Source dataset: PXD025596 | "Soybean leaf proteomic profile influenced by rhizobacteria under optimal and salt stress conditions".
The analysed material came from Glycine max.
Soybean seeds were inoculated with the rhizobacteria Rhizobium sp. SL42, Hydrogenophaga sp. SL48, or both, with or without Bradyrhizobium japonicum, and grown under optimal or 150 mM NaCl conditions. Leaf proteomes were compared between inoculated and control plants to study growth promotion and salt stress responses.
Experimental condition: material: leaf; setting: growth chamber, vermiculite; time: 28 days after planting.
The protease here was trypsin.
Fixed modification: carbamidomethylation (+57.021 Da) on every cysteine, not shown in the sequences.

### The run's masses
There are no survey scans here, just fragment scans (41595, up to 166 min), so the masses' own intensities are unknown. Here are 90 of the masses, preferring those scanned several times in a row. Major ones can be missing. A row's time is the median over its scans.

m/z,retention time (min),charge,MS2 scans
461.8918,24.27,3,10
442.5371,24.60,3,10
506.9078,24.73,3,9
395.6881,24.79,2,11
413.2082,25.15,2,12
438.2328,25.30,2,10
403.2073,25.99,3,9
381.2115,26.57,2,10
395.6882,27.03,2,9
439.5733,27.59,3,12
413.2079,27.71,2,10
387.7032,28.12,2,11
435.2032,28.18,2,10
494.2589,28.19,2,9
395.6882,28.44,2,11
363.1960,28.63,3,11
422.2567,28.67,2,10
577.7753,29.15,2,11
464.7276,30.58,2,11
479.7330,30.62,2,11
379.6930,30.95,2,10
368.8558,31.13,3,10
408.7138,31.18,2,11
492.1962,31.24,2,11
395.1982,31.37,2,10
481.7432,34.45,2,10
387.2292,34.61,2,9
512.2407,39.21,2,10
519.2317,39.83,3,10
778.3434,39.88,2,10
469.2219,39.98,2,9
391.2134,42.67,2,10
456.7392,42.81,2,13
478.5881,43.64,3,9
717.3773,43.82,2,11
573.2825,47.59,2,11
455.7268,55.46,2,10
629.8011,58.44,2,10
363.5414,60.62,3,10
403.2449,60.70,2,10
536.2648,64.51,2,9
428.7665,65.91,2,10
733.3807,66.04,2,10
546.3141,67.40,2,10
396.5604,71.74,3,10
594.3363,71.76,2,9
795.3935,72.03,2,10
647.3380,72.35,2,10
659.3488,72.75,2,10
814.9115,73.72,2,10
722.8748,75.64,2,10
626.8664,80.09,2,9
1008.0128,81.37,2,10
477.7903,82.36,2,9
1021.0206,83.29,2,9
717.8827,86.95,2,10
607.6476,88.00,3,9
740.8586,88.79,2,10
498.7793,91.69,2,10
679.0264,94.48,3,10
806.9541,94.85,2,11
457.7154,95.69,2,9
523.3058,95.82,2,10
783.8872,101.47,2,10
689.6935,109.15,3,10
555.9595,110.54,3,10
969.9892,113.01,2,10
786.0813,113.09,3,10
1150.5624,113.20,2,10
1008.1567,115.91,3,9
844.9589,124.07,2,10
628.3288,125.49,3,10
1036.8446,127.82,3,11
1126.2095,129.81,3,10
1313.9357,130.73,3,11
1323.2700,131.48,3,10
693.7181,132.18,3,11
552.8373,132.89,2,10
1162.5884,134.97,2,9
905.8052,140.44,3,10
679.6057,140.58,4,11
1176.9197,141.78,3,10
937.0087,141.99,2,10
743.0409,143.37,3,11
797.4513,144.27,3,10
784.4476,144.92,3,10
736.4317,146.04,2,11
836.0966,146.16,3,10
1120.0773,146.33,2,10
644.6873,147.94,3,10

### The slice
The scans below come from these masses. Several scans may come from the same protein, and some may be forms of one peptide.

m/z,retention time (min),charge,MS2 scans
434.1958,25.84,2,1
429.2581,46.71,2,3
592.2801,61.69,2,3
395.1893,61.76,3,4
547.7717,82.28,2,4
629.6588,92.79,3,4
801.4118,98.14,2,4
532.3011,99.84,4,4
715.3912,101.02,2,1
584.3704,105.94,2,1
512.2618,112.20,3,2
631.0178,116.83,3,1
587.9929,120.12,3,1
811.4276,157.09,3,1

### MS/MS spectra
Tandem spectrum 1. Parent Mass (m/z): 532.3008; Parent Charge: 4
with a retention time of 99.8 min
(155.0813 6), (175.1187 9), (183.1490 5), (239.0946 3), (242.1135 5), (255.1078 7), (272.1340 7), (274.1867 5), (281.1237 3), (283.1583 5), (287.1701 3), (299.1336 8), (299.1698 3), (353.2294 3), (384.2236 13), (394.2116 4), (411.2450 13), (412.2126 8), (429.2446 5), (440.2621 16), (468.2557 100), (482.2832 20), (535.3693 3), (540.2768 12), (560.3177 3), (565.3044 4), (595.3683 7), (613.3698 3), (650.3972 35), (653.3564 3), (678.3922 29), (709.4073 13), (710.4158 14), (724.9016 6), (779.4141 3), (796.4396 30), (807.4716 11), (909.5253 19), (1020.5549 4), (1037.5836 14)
Peaks accounted for: y1 = 175.1187, y2 = 274.1867, y3 = 411.2450, y4 = 482.2832, y5 = 595.3683, y6 = 709.4073, y7 = 796.4396, y8 = 909.5253, y9 = 1037.5836, y10(3+) = 384.2236, y14(2+) = 724.9016, b2 = 272.1340, b4 = 468.2557, b5 = 565.3044, b5(2+) = 283.1583, b6 = 678.3922, y7-NH3 = 779.4141, y9-NH3 = 1020.5549, b2-NH3 = 255.1078, a4 = 440.2621, a6 = 650.3972, int. PG = 155.0813, int. PGS = 242.1135, int. PGSG = 299.1336, int. GLQ = 299.1698, int. RPV = 353.2294, int. PGSGLQ = 540.2768
Rank 1: DRPVPIPGSGLQLSNIAHVR
Conf.: near certain

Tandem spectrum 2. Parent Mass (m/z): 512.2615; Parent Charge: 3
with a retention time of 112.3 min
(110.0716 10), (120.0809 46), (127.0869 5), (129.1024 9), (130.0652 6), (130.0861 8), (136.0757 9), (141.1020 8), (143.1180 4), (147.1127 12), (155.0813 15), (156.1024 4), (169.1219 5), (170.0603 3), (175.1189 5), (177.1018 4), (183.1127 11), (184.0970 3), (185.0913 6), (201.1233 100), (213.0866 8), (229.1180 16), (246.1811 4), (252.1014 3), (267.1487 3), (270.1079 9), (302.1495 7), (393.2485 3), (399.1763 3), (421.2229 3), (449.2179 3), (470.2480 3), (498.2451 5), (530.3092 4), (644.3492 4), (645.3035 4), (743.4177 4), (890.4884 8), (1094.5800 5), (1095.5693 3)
Peaks accounted for: y1 = 147.1127, y2 = 246.1811, y3 = 393.2485, y4 = 530.3092, y5 = 644.3492, y6 = 743.4177, y7 = 890.4884, y9 = 1094.5800, b2 = 229.1180, b11(2+) = 645.3035, y1-H2O = 129.1024, y1-NH3 = 130.0861, a2 = 201.1233, int. PG-CO = 127.0869, int. PG = 155.0813, int. DP-CO = 185.0913, int. DP = 213.0866, int. DPG = 270.1079, int. PGF = 302.1495, int. NHF = 399.1763, int. PGFF = 449.2179, int. FVNH = 498.2451, H immonium = 110.0716, F immonium = 120.0809
Rank 1: DLDPGFFVNHFVK
Conf.: near certain

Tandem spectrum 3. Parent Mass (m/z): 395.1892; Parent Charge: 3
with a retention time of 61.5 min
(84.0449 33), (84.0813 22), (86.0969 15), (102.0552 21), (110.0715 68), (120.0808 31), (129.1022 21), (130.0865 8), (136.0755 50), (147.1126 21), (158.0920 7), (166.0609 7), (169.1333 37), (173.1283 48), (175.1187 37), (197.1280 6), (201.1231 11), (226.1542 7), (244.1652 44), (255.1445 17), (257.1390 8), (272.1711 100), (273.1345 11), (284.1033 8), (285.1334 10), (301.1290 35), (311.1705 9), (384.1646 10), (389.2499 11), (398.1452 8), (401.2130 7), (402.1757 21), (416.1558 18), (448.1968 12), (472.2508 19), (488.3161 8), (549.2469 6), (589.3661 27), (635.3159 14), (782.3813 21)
Peaks accounted for: y1 = 175.1187, y2 = 272.1711, y3 = 401.2130, y4 = 472.2508, y5 = 635.3159, y6 = 782.3813, b3 = 402.1757, b4 = 549.2469, y1-NH3 = 158.0920, y2-NH3 = 255.1445, b3-H2O = 384.1646, int. HF-CO = 257.1390, int. YH-CO = 273.1345, int. HF = 285.1334, int. YH = 301.1290, int. YHF = 448.1968, E-H2O immonium = 84.0449, E immonium = 102.0552, H immonium = 110.0715, F immonium = 120.0808, Y immonium = 136.0755
Rank 1: TYHFYAEPR
Conf.: near certain

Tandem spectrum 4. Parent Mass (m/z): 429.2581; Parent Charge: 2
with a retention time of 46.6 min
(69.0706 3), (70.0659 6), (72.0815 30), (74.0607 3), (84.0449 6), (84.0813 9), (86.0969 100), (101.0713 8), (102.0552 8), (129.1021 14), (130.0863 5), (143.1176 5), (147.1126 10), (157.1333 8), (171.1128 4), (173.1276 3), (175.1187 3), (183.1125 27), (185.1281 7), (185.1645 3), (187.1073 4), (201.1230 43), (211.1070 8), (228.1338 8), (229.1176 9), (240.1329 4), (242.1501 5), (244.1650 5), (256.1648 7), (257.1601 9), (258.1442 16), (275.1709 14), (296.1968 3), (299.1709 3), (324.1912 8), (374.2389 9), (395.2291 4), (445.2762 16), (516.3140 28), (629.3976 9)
Peaks accounted for: y1 = 147.1126, y2 = 275.1709, y3 = 374.2389, y4 = 445.2762, y5 = 516.3140, y6 = 629.3976, b2 = 229.1176, y1-H2O = 129.1021, y1-NH3 = 130.0863, y2-H2O = 257.1601, y2-NH3 = 258.1442, b2-H2O = 211.1070, b3-H2O = 324.1912, b4-H2O = 395.2291, a1 = 102.0552, a2 = 201.1230, int. AV-CO = 143.1176, int. IA-CO = 157.1333, int. AV = 171.1128, int. IA = 185.1281, int. VQ = 228.1338, int. AAV = 242.1501, int. IAA = 256.1648, int. AVQ = 299.1709, V immonium = 72.0815, E-H2O immonium = 84.0449, K-NH3 immonium = 84.0813, L/I immonium = 86.0969, Q immonium = 101.0713
Rank 1: EVIAAVQK
Conf.: near certain

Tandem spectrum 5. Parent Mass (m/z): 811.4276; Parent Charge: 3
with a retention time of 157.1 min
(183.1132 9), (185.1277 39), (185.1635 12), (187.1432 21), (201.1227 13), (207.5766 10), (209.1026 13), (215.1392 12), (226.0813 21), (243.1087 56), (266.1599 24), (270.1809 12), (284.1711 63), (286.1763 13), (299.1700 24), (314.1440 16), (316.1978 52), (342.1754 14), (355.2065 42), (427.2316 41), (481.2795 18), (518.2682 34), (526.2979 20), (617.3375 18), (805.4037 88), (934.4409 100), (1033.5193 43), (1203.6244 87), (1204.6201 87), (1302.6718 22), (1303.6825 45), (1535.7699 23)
Peaks accounted for: y2 = 284.1711, y3 = 355.2065, y4 = 518.2682, y5 = 617.3375, y7 = 805.4037, y8 = 934.4409, y9 = 1033.5193, y11 = 1203.6244, y12 = 1302.6718, b2 = 185.1277, b3 = 299.1700, b4 = 427.2316, b5 = 526.2979, y2-H2O = 266.1599, int. VT-H2O = 183.1132, int. TI-CO = 187.1432, int. VT = 201.1227, int. AH = 209.1026, int. TI = 215.1392, int. NQ = 243.1087, int. VGL = 270.1809, int. TIA = 286.1763, int. ANQ = 314.1440, int. NQV = 342.1754, y11 iso1 = 1204.6201
Rank 1: LANQVTIASTMVGLVEGMVYAHK
Conf.: near certain

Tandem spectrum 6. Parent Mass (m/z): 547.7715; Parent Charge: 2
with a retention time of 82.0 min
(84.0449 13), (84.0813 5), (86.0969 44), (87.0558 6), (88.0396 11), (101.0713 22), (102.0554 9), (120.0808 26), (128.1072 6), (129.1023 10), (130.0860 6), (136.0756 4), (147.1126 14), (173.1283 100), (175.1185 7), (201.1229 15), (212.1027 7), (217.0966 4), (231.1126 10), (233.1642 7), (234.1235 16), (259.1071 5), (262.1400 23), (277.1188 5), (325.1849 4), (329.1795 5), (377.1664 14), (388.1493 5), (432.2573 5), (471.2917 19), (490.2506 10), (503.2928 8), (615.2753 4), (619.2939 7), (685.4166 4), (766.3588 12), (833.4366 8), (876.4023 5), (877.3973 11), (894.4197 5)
Peaks accounted for: y1 = 147.1126, y2 = 262.1400, y3 = 377.1664, y4 = 490.2506, y5 = 619.2939, y6 = 766.3588, y7 = 894.4197, b2 = 201.1229, b3 = 329.1795, y1-H2O = 129.1023, y1-NH3 = 130.0860, y7-H2O = 876.4023, y7-NH3 = 877.3973, a2 = 173.1283, int. FE-H2O = 259.1071, int. FE = 277.1188, E-H2O immonium = 84.0449, K-NH3 immonium = 84.0813, L/I immonium = 86.0969, D immonium = 88.0396, Q immonium = 101.0713, E immonium = 102.0554, F immonium = 120.0808
Rank 1: SIQFELDDK
Conf.: near certain

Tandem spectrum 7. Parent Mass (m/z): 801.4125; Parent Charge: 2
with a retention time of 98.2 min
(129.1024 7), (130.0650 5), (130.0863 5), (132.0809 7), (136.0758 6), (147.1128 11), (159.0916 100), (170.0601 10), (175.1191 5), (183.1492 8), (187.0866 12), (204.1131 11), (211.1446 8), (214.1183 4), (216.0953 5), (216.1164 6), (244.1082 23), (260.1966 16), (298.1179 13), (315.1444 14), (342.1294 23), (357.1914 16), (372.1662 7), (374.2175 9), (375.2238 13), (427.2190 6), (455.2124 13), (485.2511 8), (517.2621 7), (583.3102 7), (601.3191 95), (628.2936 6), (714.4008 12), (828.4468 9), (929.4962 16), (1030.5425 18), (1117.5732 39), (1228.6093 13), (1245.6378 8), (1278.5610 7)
Peaks accounted for: y1 = 147.1128, y2 = 260.1966, y3 = 375.2238, y5 = 601.3191, y6 = 714.4008, y7 = 828.4468, y8 = 929.4962, y9 = 1030.5425, y10 = 1117.5732, y11 = 1245.6378, b3 = 357.1914, b4 = 485.2511, y1-H2O = 129.1024, y1-NH3 = 130.0863, y5-H2O = 583.3102, y11-NH3 = 1228.6093, int. LP-CO = 183.1492, int. LP = 211.1446, int. GW = 244.1082, int. WQ = 315.1444, int. PED = 342.1294, int. GWQ = 372.1662, int. LPED = 455.2124, W immonium = 159.0916
Rank 1: LGWQSTTNLPEDLK
Conf.: near certain

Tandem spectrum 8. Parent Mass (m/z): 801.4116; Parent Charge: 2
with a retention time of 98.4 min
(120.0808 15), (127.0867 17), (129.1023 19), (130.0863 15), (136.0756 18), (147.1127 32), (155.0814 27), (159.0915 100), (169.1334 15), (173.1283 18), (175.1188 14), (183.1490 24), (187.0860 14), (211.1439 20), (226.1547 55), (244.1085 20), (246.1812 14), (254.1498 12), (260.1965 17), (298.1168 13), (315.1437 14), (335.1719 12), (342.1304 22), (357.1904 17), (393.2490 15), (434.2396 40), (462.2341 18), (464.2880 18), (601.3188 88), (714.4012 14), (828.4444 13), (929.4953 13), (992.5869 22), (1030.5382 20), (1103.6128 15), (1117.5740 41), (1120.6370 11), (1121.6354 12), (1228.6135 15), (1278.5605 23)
The same precursor as scan 7 and at about the same time. The peaks in common include scan 7's y1, y2, y5, y6, y7, y8, y9 and y10.
Peaks accounted for: y1 = 147.1127, y2 = 260.1965, y5 = 601.3188, y6 = 714.4012, y7 = 828.4444, y8 = 929.4953, y9 = 1030.5382, y10 = 1117.5740, b3 = 357.1904, y1-H2O = 129.1023, y1-NH3 = 130.0863, y11-NH3 = 1228.6135, int. LP-CO = 183.1490, int. LP = 211.1439, int. GW = 244.1085, int. WQ = 315.1437, int. PED = 342.1304, W immonium = 159.0915
Rank 1: LGWQSTTNLPEDLK
Conf.: near certain

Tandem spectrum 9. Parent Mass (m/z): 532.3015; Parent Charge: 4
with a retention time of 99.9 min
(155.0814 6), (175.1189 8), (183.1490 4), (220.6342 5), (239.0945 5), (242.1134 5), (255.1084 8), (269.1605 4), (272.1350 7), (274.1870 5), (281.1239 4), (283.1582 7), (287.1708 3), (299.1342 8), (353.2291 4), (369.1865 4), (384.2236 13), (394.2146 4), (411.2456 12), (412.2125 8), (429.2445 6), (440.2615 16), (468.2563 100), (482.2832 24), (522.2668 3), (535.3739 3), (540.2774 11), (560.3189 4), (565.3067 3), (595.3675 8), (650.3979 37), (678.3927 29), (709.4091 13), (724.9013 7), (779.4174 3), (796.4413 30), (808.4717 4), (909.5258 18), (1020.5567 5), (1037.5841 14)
Same precursor as scan 1 and at about the same time. Shared peaks include scan 1's y4, y5, y6, y7, y8, y9, y10(3+) and y14(2+).
Peaks accounted for: y1 = 175.1189, y2 = 274.1870, y3 = 411.2456, y4 = 482.2832, y5 = 595.3675, y6 = 709.4091, y7 = 796.4413, y8 = 909.5258, y9 = 1037.5841, y10(3+) = 384.2236, y14(2+) = 724.9013, b2 = 272.1350, b3 = 369.1865, b4 = 468.2563, b5 = 565.3067, b5(2+) = 283.1582, b6 = 678.3927, y7-NH3 = 779.4174, y9-NH3 = 1020.5567, b2-NH3 = 255.1084, a4 = 440.2615, a6 = 650.3979, int. PG = 155.0814, int. PGS = 242.1134, int. PGSG = 299.1342, int. RPV = 353.2291, int. PGSGLQ = 540.2774
Rank 1: DRPVPIPGSGLQLSNIAHVR
Conf.: near certain

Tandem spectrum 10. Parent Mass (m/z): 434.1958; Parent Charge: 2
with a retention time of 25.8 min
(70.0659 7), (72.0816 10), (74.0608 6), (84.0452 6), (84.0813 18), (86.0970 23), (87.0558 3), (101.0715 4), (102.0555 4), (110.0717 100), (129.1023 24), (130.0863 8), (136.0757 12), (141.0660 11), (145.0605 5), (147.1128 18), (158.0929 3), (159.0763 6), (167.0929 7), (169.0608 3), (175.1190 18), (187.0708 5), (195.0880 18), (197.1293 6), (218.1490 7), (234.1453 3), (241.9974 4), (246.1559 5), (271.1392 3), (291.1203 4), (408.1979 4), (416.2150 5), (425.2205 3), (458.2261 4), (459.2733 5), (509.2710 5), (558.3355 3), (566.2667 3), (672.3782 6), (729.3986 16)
Peaks accounted for: y1 = 147.1128, y2 = 218.1490, y5 = 509.2710, b2 = 187.0708, y1-H2O = 129.1023, y1-NH3 = 130.0863, b2-H2O = 169.0608, a2 = 159.0763, K-NH3 immonium = 84.0813, Y immonium = 136.0757
Rank 1: ADGDYGAAK
Conf.: near certain
Looks chimeric with: HGNVVNAR/2 at m/z 433.73, with y1 = 175.1190, b2 = 195.0880, y2 = 246.1559, b4 = 408.1979, y5 = 558.3355, y6 = 672.3782, y7 = 729.3986

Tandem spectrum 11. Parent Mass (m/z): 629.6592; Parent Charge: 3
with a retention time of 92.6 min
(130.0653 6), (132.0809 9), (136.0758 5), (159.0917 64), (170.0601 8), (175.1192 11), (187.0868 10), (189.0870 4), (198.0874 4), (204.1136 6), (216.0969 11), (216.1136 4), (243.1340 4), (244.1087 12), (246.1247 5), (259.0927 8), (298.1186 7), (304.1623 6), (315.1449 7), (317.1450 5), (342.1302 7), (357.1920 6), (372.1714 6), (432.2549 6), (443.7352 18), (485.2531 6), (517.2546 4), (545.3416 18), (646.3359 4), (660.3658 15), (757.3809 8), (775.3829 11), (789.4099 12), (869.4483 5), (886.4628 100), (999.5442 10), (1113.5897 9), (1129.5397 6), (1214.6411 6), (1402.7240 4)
Against scan 7, this peptide measures about 285.15 Da heavier. Recurring here: that scan's b3 and b4. Shifted by that mass: that scan's y1 to 432.2549 (y3 here), y2 to 545.3416 (y4 here), y3 to 660.3658 (y5 here), y5 to 886.4628 (y7 here), y6 to 999.5442 (y8 here).
Peaks accounted for: y1 = 175.1192, y2 = 304.1623, y3 = 432.2549, y4 = 545.3416, y5 = 660.3658, y6 = 789.4099, y7 = 886.4628, y7(2+) = 443.7352, y8 = 999.5442, y9 = 1113.5897, y10 = 1214.6411, y12 = 1402.7240, b3 = 357.1920, b4 = 485.2531, y7-NH3 = 869.4483, y13-NH3(2+) = 757.3809, int. ST = 189.0870, int. QS-H2O = 198.0874, int. QS = 216.0969, int. GW-CO = 216.1136, int. GW = 244.1087, int. WQ = 315.1449, int. QST = 317.1450, int. PED = 342.1302, W immonium = 159.0917
Rank 1: LGWQSTTNLPEDLKER
Conf.: near certain

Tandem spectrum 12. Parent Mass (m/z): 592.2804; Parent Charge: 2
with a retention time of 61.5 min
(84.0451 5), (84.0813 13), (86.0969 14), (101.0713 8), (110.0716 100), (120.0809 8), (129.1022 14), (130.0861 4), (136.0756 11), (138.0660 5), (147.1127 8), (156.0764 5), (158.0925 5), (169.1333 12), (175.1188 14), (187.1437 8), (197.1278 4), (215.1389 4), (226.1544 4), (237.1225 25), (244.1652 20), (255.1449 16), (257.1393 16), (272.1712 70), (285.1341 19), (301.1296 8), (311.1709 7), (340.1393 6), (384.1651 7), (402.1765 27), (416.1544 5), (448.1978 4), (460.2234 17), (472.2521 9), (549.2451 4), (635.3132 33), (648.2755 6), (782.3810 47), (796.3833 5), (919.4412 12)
The same neutral mass as scan 3, in a different charge state and at about the same time. Recurring here: that scan's b3, b4, y1, y2, y4, y5 and y6.
Peaks accounted for: y1 = 175.1188, y2 = 272.1712, y4 = 472.2521, y5 = 635.3132, y6 = 782.3810, y7 = 919.4412, y7(2+) = 460.2234, b3 = 402.1765, b4 = 549.2451, y1-NH3 = 158.0925, y2-NH3 = 255.1449, b3-H2O = 384.1651, a2 = 237.1225, int. HF-CO = 257.1393, int. HF = 285.1341, int. YH = 301.1296, int. YHF = 448.1978, E-H2O immonium = 84.0451, H immonium = 110.0716, F immonium = 120.0809, Y immonium = 136.0756
Rank 1: TYHFYAEPR
Conf.: near certain

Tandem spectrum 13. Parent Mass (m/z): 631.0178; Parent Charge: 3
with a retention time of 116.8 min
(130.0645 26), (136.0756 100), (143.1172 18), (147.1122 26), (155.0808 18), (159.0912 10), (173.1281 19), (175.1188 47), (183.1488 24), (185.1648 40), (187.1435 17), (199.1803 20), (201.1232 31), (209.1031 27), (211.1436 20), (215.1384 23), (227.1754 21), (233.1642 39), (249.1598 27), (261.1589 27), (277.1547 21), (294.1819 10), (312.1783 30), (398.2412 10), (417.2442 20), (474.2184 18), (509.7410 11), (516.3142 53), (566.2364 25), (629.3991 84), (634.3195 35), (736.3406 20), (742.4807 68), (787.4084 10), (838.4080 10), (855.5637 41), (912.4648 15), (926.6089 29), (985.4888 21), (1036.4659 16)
Peaks accounted for: y1 = 175.1188, y3 = 417.2442, y4 = 516.3142, y5 = 629.3991, y6 = 742.4807, y7 = 855.5637, y8 = 926.6089, b2 = 209.1031, b6 = 566.2364, b8 = 736.3406, b11 = 1036.4659, b10-H2O(2+) = 474.2184, b11-H2O(2+) = 509.7410, int. LI-CO = 199.1803, int. LI = 227.1754
Rank 1: AHGEGNLGTQALILVLER
Conf.: near certain

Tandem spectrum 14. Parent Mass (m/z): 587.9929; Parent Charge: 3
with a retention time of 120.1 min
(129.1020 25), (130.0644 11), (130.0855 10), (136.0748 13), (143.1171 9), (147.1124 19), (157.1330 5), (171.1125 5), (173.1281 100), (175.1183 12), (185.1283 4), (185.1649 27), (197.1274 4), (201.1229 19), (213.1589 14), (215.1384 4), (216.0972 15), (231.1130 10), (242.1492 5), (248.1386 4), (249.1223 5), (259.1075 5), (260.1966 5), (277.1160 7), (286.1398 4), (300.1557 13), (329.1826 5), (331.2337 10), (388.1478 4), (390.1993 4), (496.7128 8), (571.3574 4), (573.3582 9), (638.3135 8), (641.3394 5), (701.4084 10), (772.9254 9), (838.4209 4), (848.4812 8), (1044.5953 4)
Compared with scan 6, the neutral mass is about 667.43 Da heavier. Shared peaks include that scan's b2, b3 and y1. Moved by the same mass: scan 6's y3 to 1044.5953 (y9 here).
Peaks accounted for: y1 = 147.1124, y2 = 260.1966, y3 = 331.2337, y5 = 573.3582, y9 = 1044.5953, b2 = 201.1229, b3 = 329.1826, y1-H2O = 129.1020, y1-NH3 = 130.0855, a2 = 173.1281, int. AL-CO = 157.1330, int. AL = 185.1283, int. IQ = 242.1492, int. FE-CO = 249.1223, int. FE-H2O = 259.1075, int. FE = 277.1160, int. FEL = 390.1993
Rank 1: SIQFELDDKILEALK
Conf.: near certain

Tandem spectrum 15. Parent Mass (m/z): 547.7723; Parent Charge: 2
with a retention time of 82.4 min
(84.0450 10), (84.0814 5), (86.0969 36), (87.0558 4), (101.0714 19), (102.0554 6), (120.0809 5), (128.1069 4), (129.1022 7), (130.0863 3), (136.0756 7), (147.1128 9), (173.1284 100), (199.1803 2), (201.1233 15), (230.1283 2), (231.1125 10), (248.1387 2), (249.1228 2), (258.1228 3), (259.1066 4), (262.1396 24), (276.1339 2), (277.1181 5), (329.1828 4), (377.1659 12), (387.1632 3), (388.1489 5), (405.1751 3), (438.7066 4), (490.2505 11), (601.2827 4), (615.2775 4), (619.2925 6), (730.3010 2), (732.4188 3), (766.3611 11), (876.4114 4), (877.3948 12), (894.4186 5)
Same precursor as scan 6 and at about the same time. Shared peaks include that scan's b3, y1, y2, y3, y4, y5, y6 and y7.
Peaks accounted for: y1 = 147.1128, y2 = 262.1396, y3 = 377.1659, y4 = 490.2505, y5 = 619.2925, y6 = 766.3611, y7 = 894.4186, b2 = 201.1233, b3 = 329.1828, y1-H2O = 129.1022, y1-NH3 = 130.0863, y5-H2O = 601.2827, y7-H2O = 876.4114, y7-NH3 = 877.3948, y7-H2O(2+) = 438.7066, a2 = 173.1284, int. QF-CO = 248.1387, int. FE-CO = 249.1228, int. FE-H2O = 259.1066, int. QF = 276.1339, int. FE = 277.1181, int. QFE-H2O = 387.1632, int. QFE = 405.1751, E-H2O immonium = 84.0450, K-NH3 immonium = 84.0814, L/I immonium = 86.0969, Q immonium = 101.0714, E immonium = 102.0554, F immonium = 120.0809
Rank 1: SIQFELDDK
Conf.: near certain

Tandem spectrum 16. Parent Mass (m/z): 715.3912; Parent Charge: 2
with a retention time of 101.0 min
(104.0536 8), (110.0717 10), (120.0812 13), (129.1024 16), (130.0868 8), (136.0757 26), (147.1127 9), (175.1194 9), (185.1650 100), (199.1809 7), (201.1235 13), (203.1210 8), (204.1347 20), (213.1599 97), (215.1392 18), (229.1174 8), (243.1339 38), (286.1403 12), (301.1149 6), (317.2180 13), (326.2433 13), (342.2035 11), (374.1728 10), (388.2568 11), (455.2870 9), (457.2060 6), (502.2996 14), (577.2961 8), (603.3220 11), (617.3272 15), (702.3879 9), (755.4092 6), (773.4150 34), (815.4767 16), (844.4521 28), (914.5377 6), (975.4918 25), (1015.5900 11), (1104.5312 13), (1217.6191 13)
Peaks accounted for: y1 = 147.1127, y2 = 204.1347, y3 = 317.2180, y4 = 388.2568, y5 = 502.2996, y6 = 617.3272, y8 = 773.4150, y9 = 844.4521, y10 = 975.4918, y11 = 1104.5312, y12 = 1217.6191, b2 = 213.1599, b3 = 326.2433, b4 = 455.2870, y1-H2O = 129.1024, y1-NH3 = 130.0868, y8-H2O = 755.4092, a2 = 185.1650, int. LE-CO = 215.1392, int. LE = 243.1339, int. DNA = 301.1149, int. VLE = 342.2035, int. LEM = 374.1728, M immonium = 104.0536
Rank 1: IVLEMAGVDNALGK
Conf.: near certain
Looks chimeric with: DLGMTVLVSQVNR/2 at m/z 716.39, with y1 = 175.1194, b2 = 229.1174, b3 = 286.1403, y5 = 603.3220, y6 = 702.3879, y7 = 815.4767, y8 = 914.5377, y9 = 1015.5900

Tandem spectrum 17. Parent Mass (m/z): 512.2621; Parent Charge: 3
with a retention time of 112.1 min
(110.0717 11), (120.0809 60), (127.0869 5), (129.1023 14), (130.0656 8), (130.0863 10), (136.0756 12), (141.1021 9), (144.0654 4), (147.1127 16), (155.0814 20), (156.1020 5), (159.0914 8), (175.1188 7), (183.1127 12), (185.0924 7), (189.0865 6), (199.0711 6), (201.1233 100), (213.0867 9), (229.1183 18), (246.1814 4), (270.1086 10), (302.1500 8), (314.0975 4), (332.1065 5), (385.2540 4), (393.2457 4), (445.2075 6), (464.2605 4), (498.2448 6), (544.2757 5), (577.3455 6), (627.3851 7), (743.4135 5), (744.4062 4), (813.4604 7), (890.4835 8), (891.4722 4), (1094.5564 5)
The same precursor as scan 2 and at about the same time. Recurring here: scan 2's b2, y1, y2, y3, y6, y7 and y9.
Peaks accounted for: y1 = 147.1127, y2 = 246.1814, y3 = 393.2457, y6 = 743.4135, y7 = 890.4835, y9 = 1094.5564, b2 = 229.1183, y1-H2O = 129.1023, y1-NH3 = 130.0863, a2 = 201.1233, int. PG-CO = 127.0869, int. PG = 155.0814, int. DP-CO = 185.0924, int. DP = 213.0867, int. DPG = 270.1086, int. PGF = 302.1500, int. FVNH = 498.2448, H immonium = 110.0717, F immonium = 120.0809
Rank 1: DLDPGFFVNHFVK
Conf.: near certain

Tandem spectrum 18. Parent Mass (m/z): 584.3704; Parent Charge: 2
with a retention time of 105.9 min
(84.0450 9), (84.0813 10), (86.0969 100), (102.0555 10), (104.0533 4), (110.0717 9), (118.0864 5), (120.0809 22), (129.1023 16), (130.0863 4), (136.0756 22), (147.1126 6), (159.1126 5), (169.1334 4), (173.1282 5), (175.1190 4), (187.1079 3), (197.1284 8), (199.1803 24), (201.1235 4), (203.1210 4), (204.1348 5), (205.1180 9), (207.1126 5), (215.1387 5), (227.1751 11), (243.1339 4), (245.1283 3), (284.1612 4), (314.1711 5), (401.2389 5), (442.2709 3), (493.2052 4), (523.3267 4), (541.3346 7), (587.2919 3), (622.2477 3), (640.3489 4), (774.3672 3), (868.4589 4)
Peaks accounted for: y1 = 118.0864, y2 = 205.1180, y4 = 401.2389, b2 = 227.1751, y2-H2O = 187.1079, a2 = 199.1803, int. VP-CO = 169.1334, int. VP = 197.1284, int. LE-CO = 215.1387, int. LE = 243.1339, int. PVS = 284.1612, int. LEA = 314.1711, E-H2O immonium = 84.0450, K-NH3 immonium = 84.0813, L/I immonium = 86.0969, E immonium = 102.0555
Rank 1: ILEALKVPVSV
Conf.: very likely

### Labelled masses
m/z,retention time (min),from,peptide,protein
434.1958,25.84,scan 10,ADGDYGAAK,Small ribosomal subunit protein uS5c (I1M091)
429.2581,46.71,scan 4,EVIAAVQK,Small ribosomal subunit protein uS5c (I1M091)
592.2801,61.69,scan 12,TYHFYAEPR,NAD-dependent epimerase/dehydratase domain-containing protein (I1L838)
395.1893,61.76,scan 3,TYHFYAEPR,NAD-dependent epimerase/dehydratase domain-containing protein (I1L838)
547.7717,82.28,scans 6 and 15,SIQFELDDK,NAD-dependent epimerase/dehydratase domain-containing protein (I1L838)
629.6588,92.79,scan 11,LGWQSTTNLPEDLKER,NAD-dependent epimerase/dehydratase domain-containing protein (I1L838)
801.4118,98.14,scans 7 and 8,LGWQSTTNLPEDLK,NAD-dependent epimerase/dehydratase domain-containing protein (I1L838)
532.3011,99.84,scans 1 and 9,DRPVPIPGSGLQLSNIAHVR,NAD-dependent epimerase/dehydratase domain-containing protein (I1L838)
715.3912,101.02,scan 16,IVLEMAGVDNALGK,Small ribosomal subunit protein uS5c (I1M091)
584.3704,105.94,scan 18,ILEALKVPVSV,NAD-dependent epimerase/dehydratase domain-containing protein (I1L838)
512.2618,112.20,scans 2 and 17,DLDPGFFVNHFVK,"3-hydroxyisobutyrate dehydrogenase-like 1, mitochondrial (I1KPW7)"
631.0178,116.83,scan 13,AHGEGNLGTQALILVLER,"3-hydroxyisobutyrate dehydrogenase-like 1, mitochondrial (I1KPW7)"
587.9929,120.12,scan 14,SIQFELDDKILEALK,NAD-dependent epimerase/dehydratase domain-containing protein (I1L838)
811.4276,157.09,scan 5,LANQVTIASTMVGLVEGMVYAHK,"3-hydroxyisobutyrate dehydrogenase-like 1, mitochondrial (I1KPW7)"

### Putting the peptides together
- Scans 1, 3, 6, 7, 8, 9, 11, 12, 14, 15 and 18: 7 peptides of NAD-dependent epimerase/dehydratase domain-containing protein (LOC100816596, I1L838). These scans cover residues 256-275, 343-351, 357-372 and 385-404 of its 404 residues.
- Scans 2, 5, 13 and 17: 3 peptides of 3-hydroxyisobutyrate dehydrogenase-like 1, mitochondrial (LOC100782678, I1KPW7). These scans cover residues 210-232, 265-277 and 308-325 of its 336 residues.
- Scans 4, 10 and 16: 3 peptides of Small ribosomal subunit protein uS5c (LOC100820232, I1M091). These scans cover residues 204-211, 235-243 and 263-276 of its 316 residues.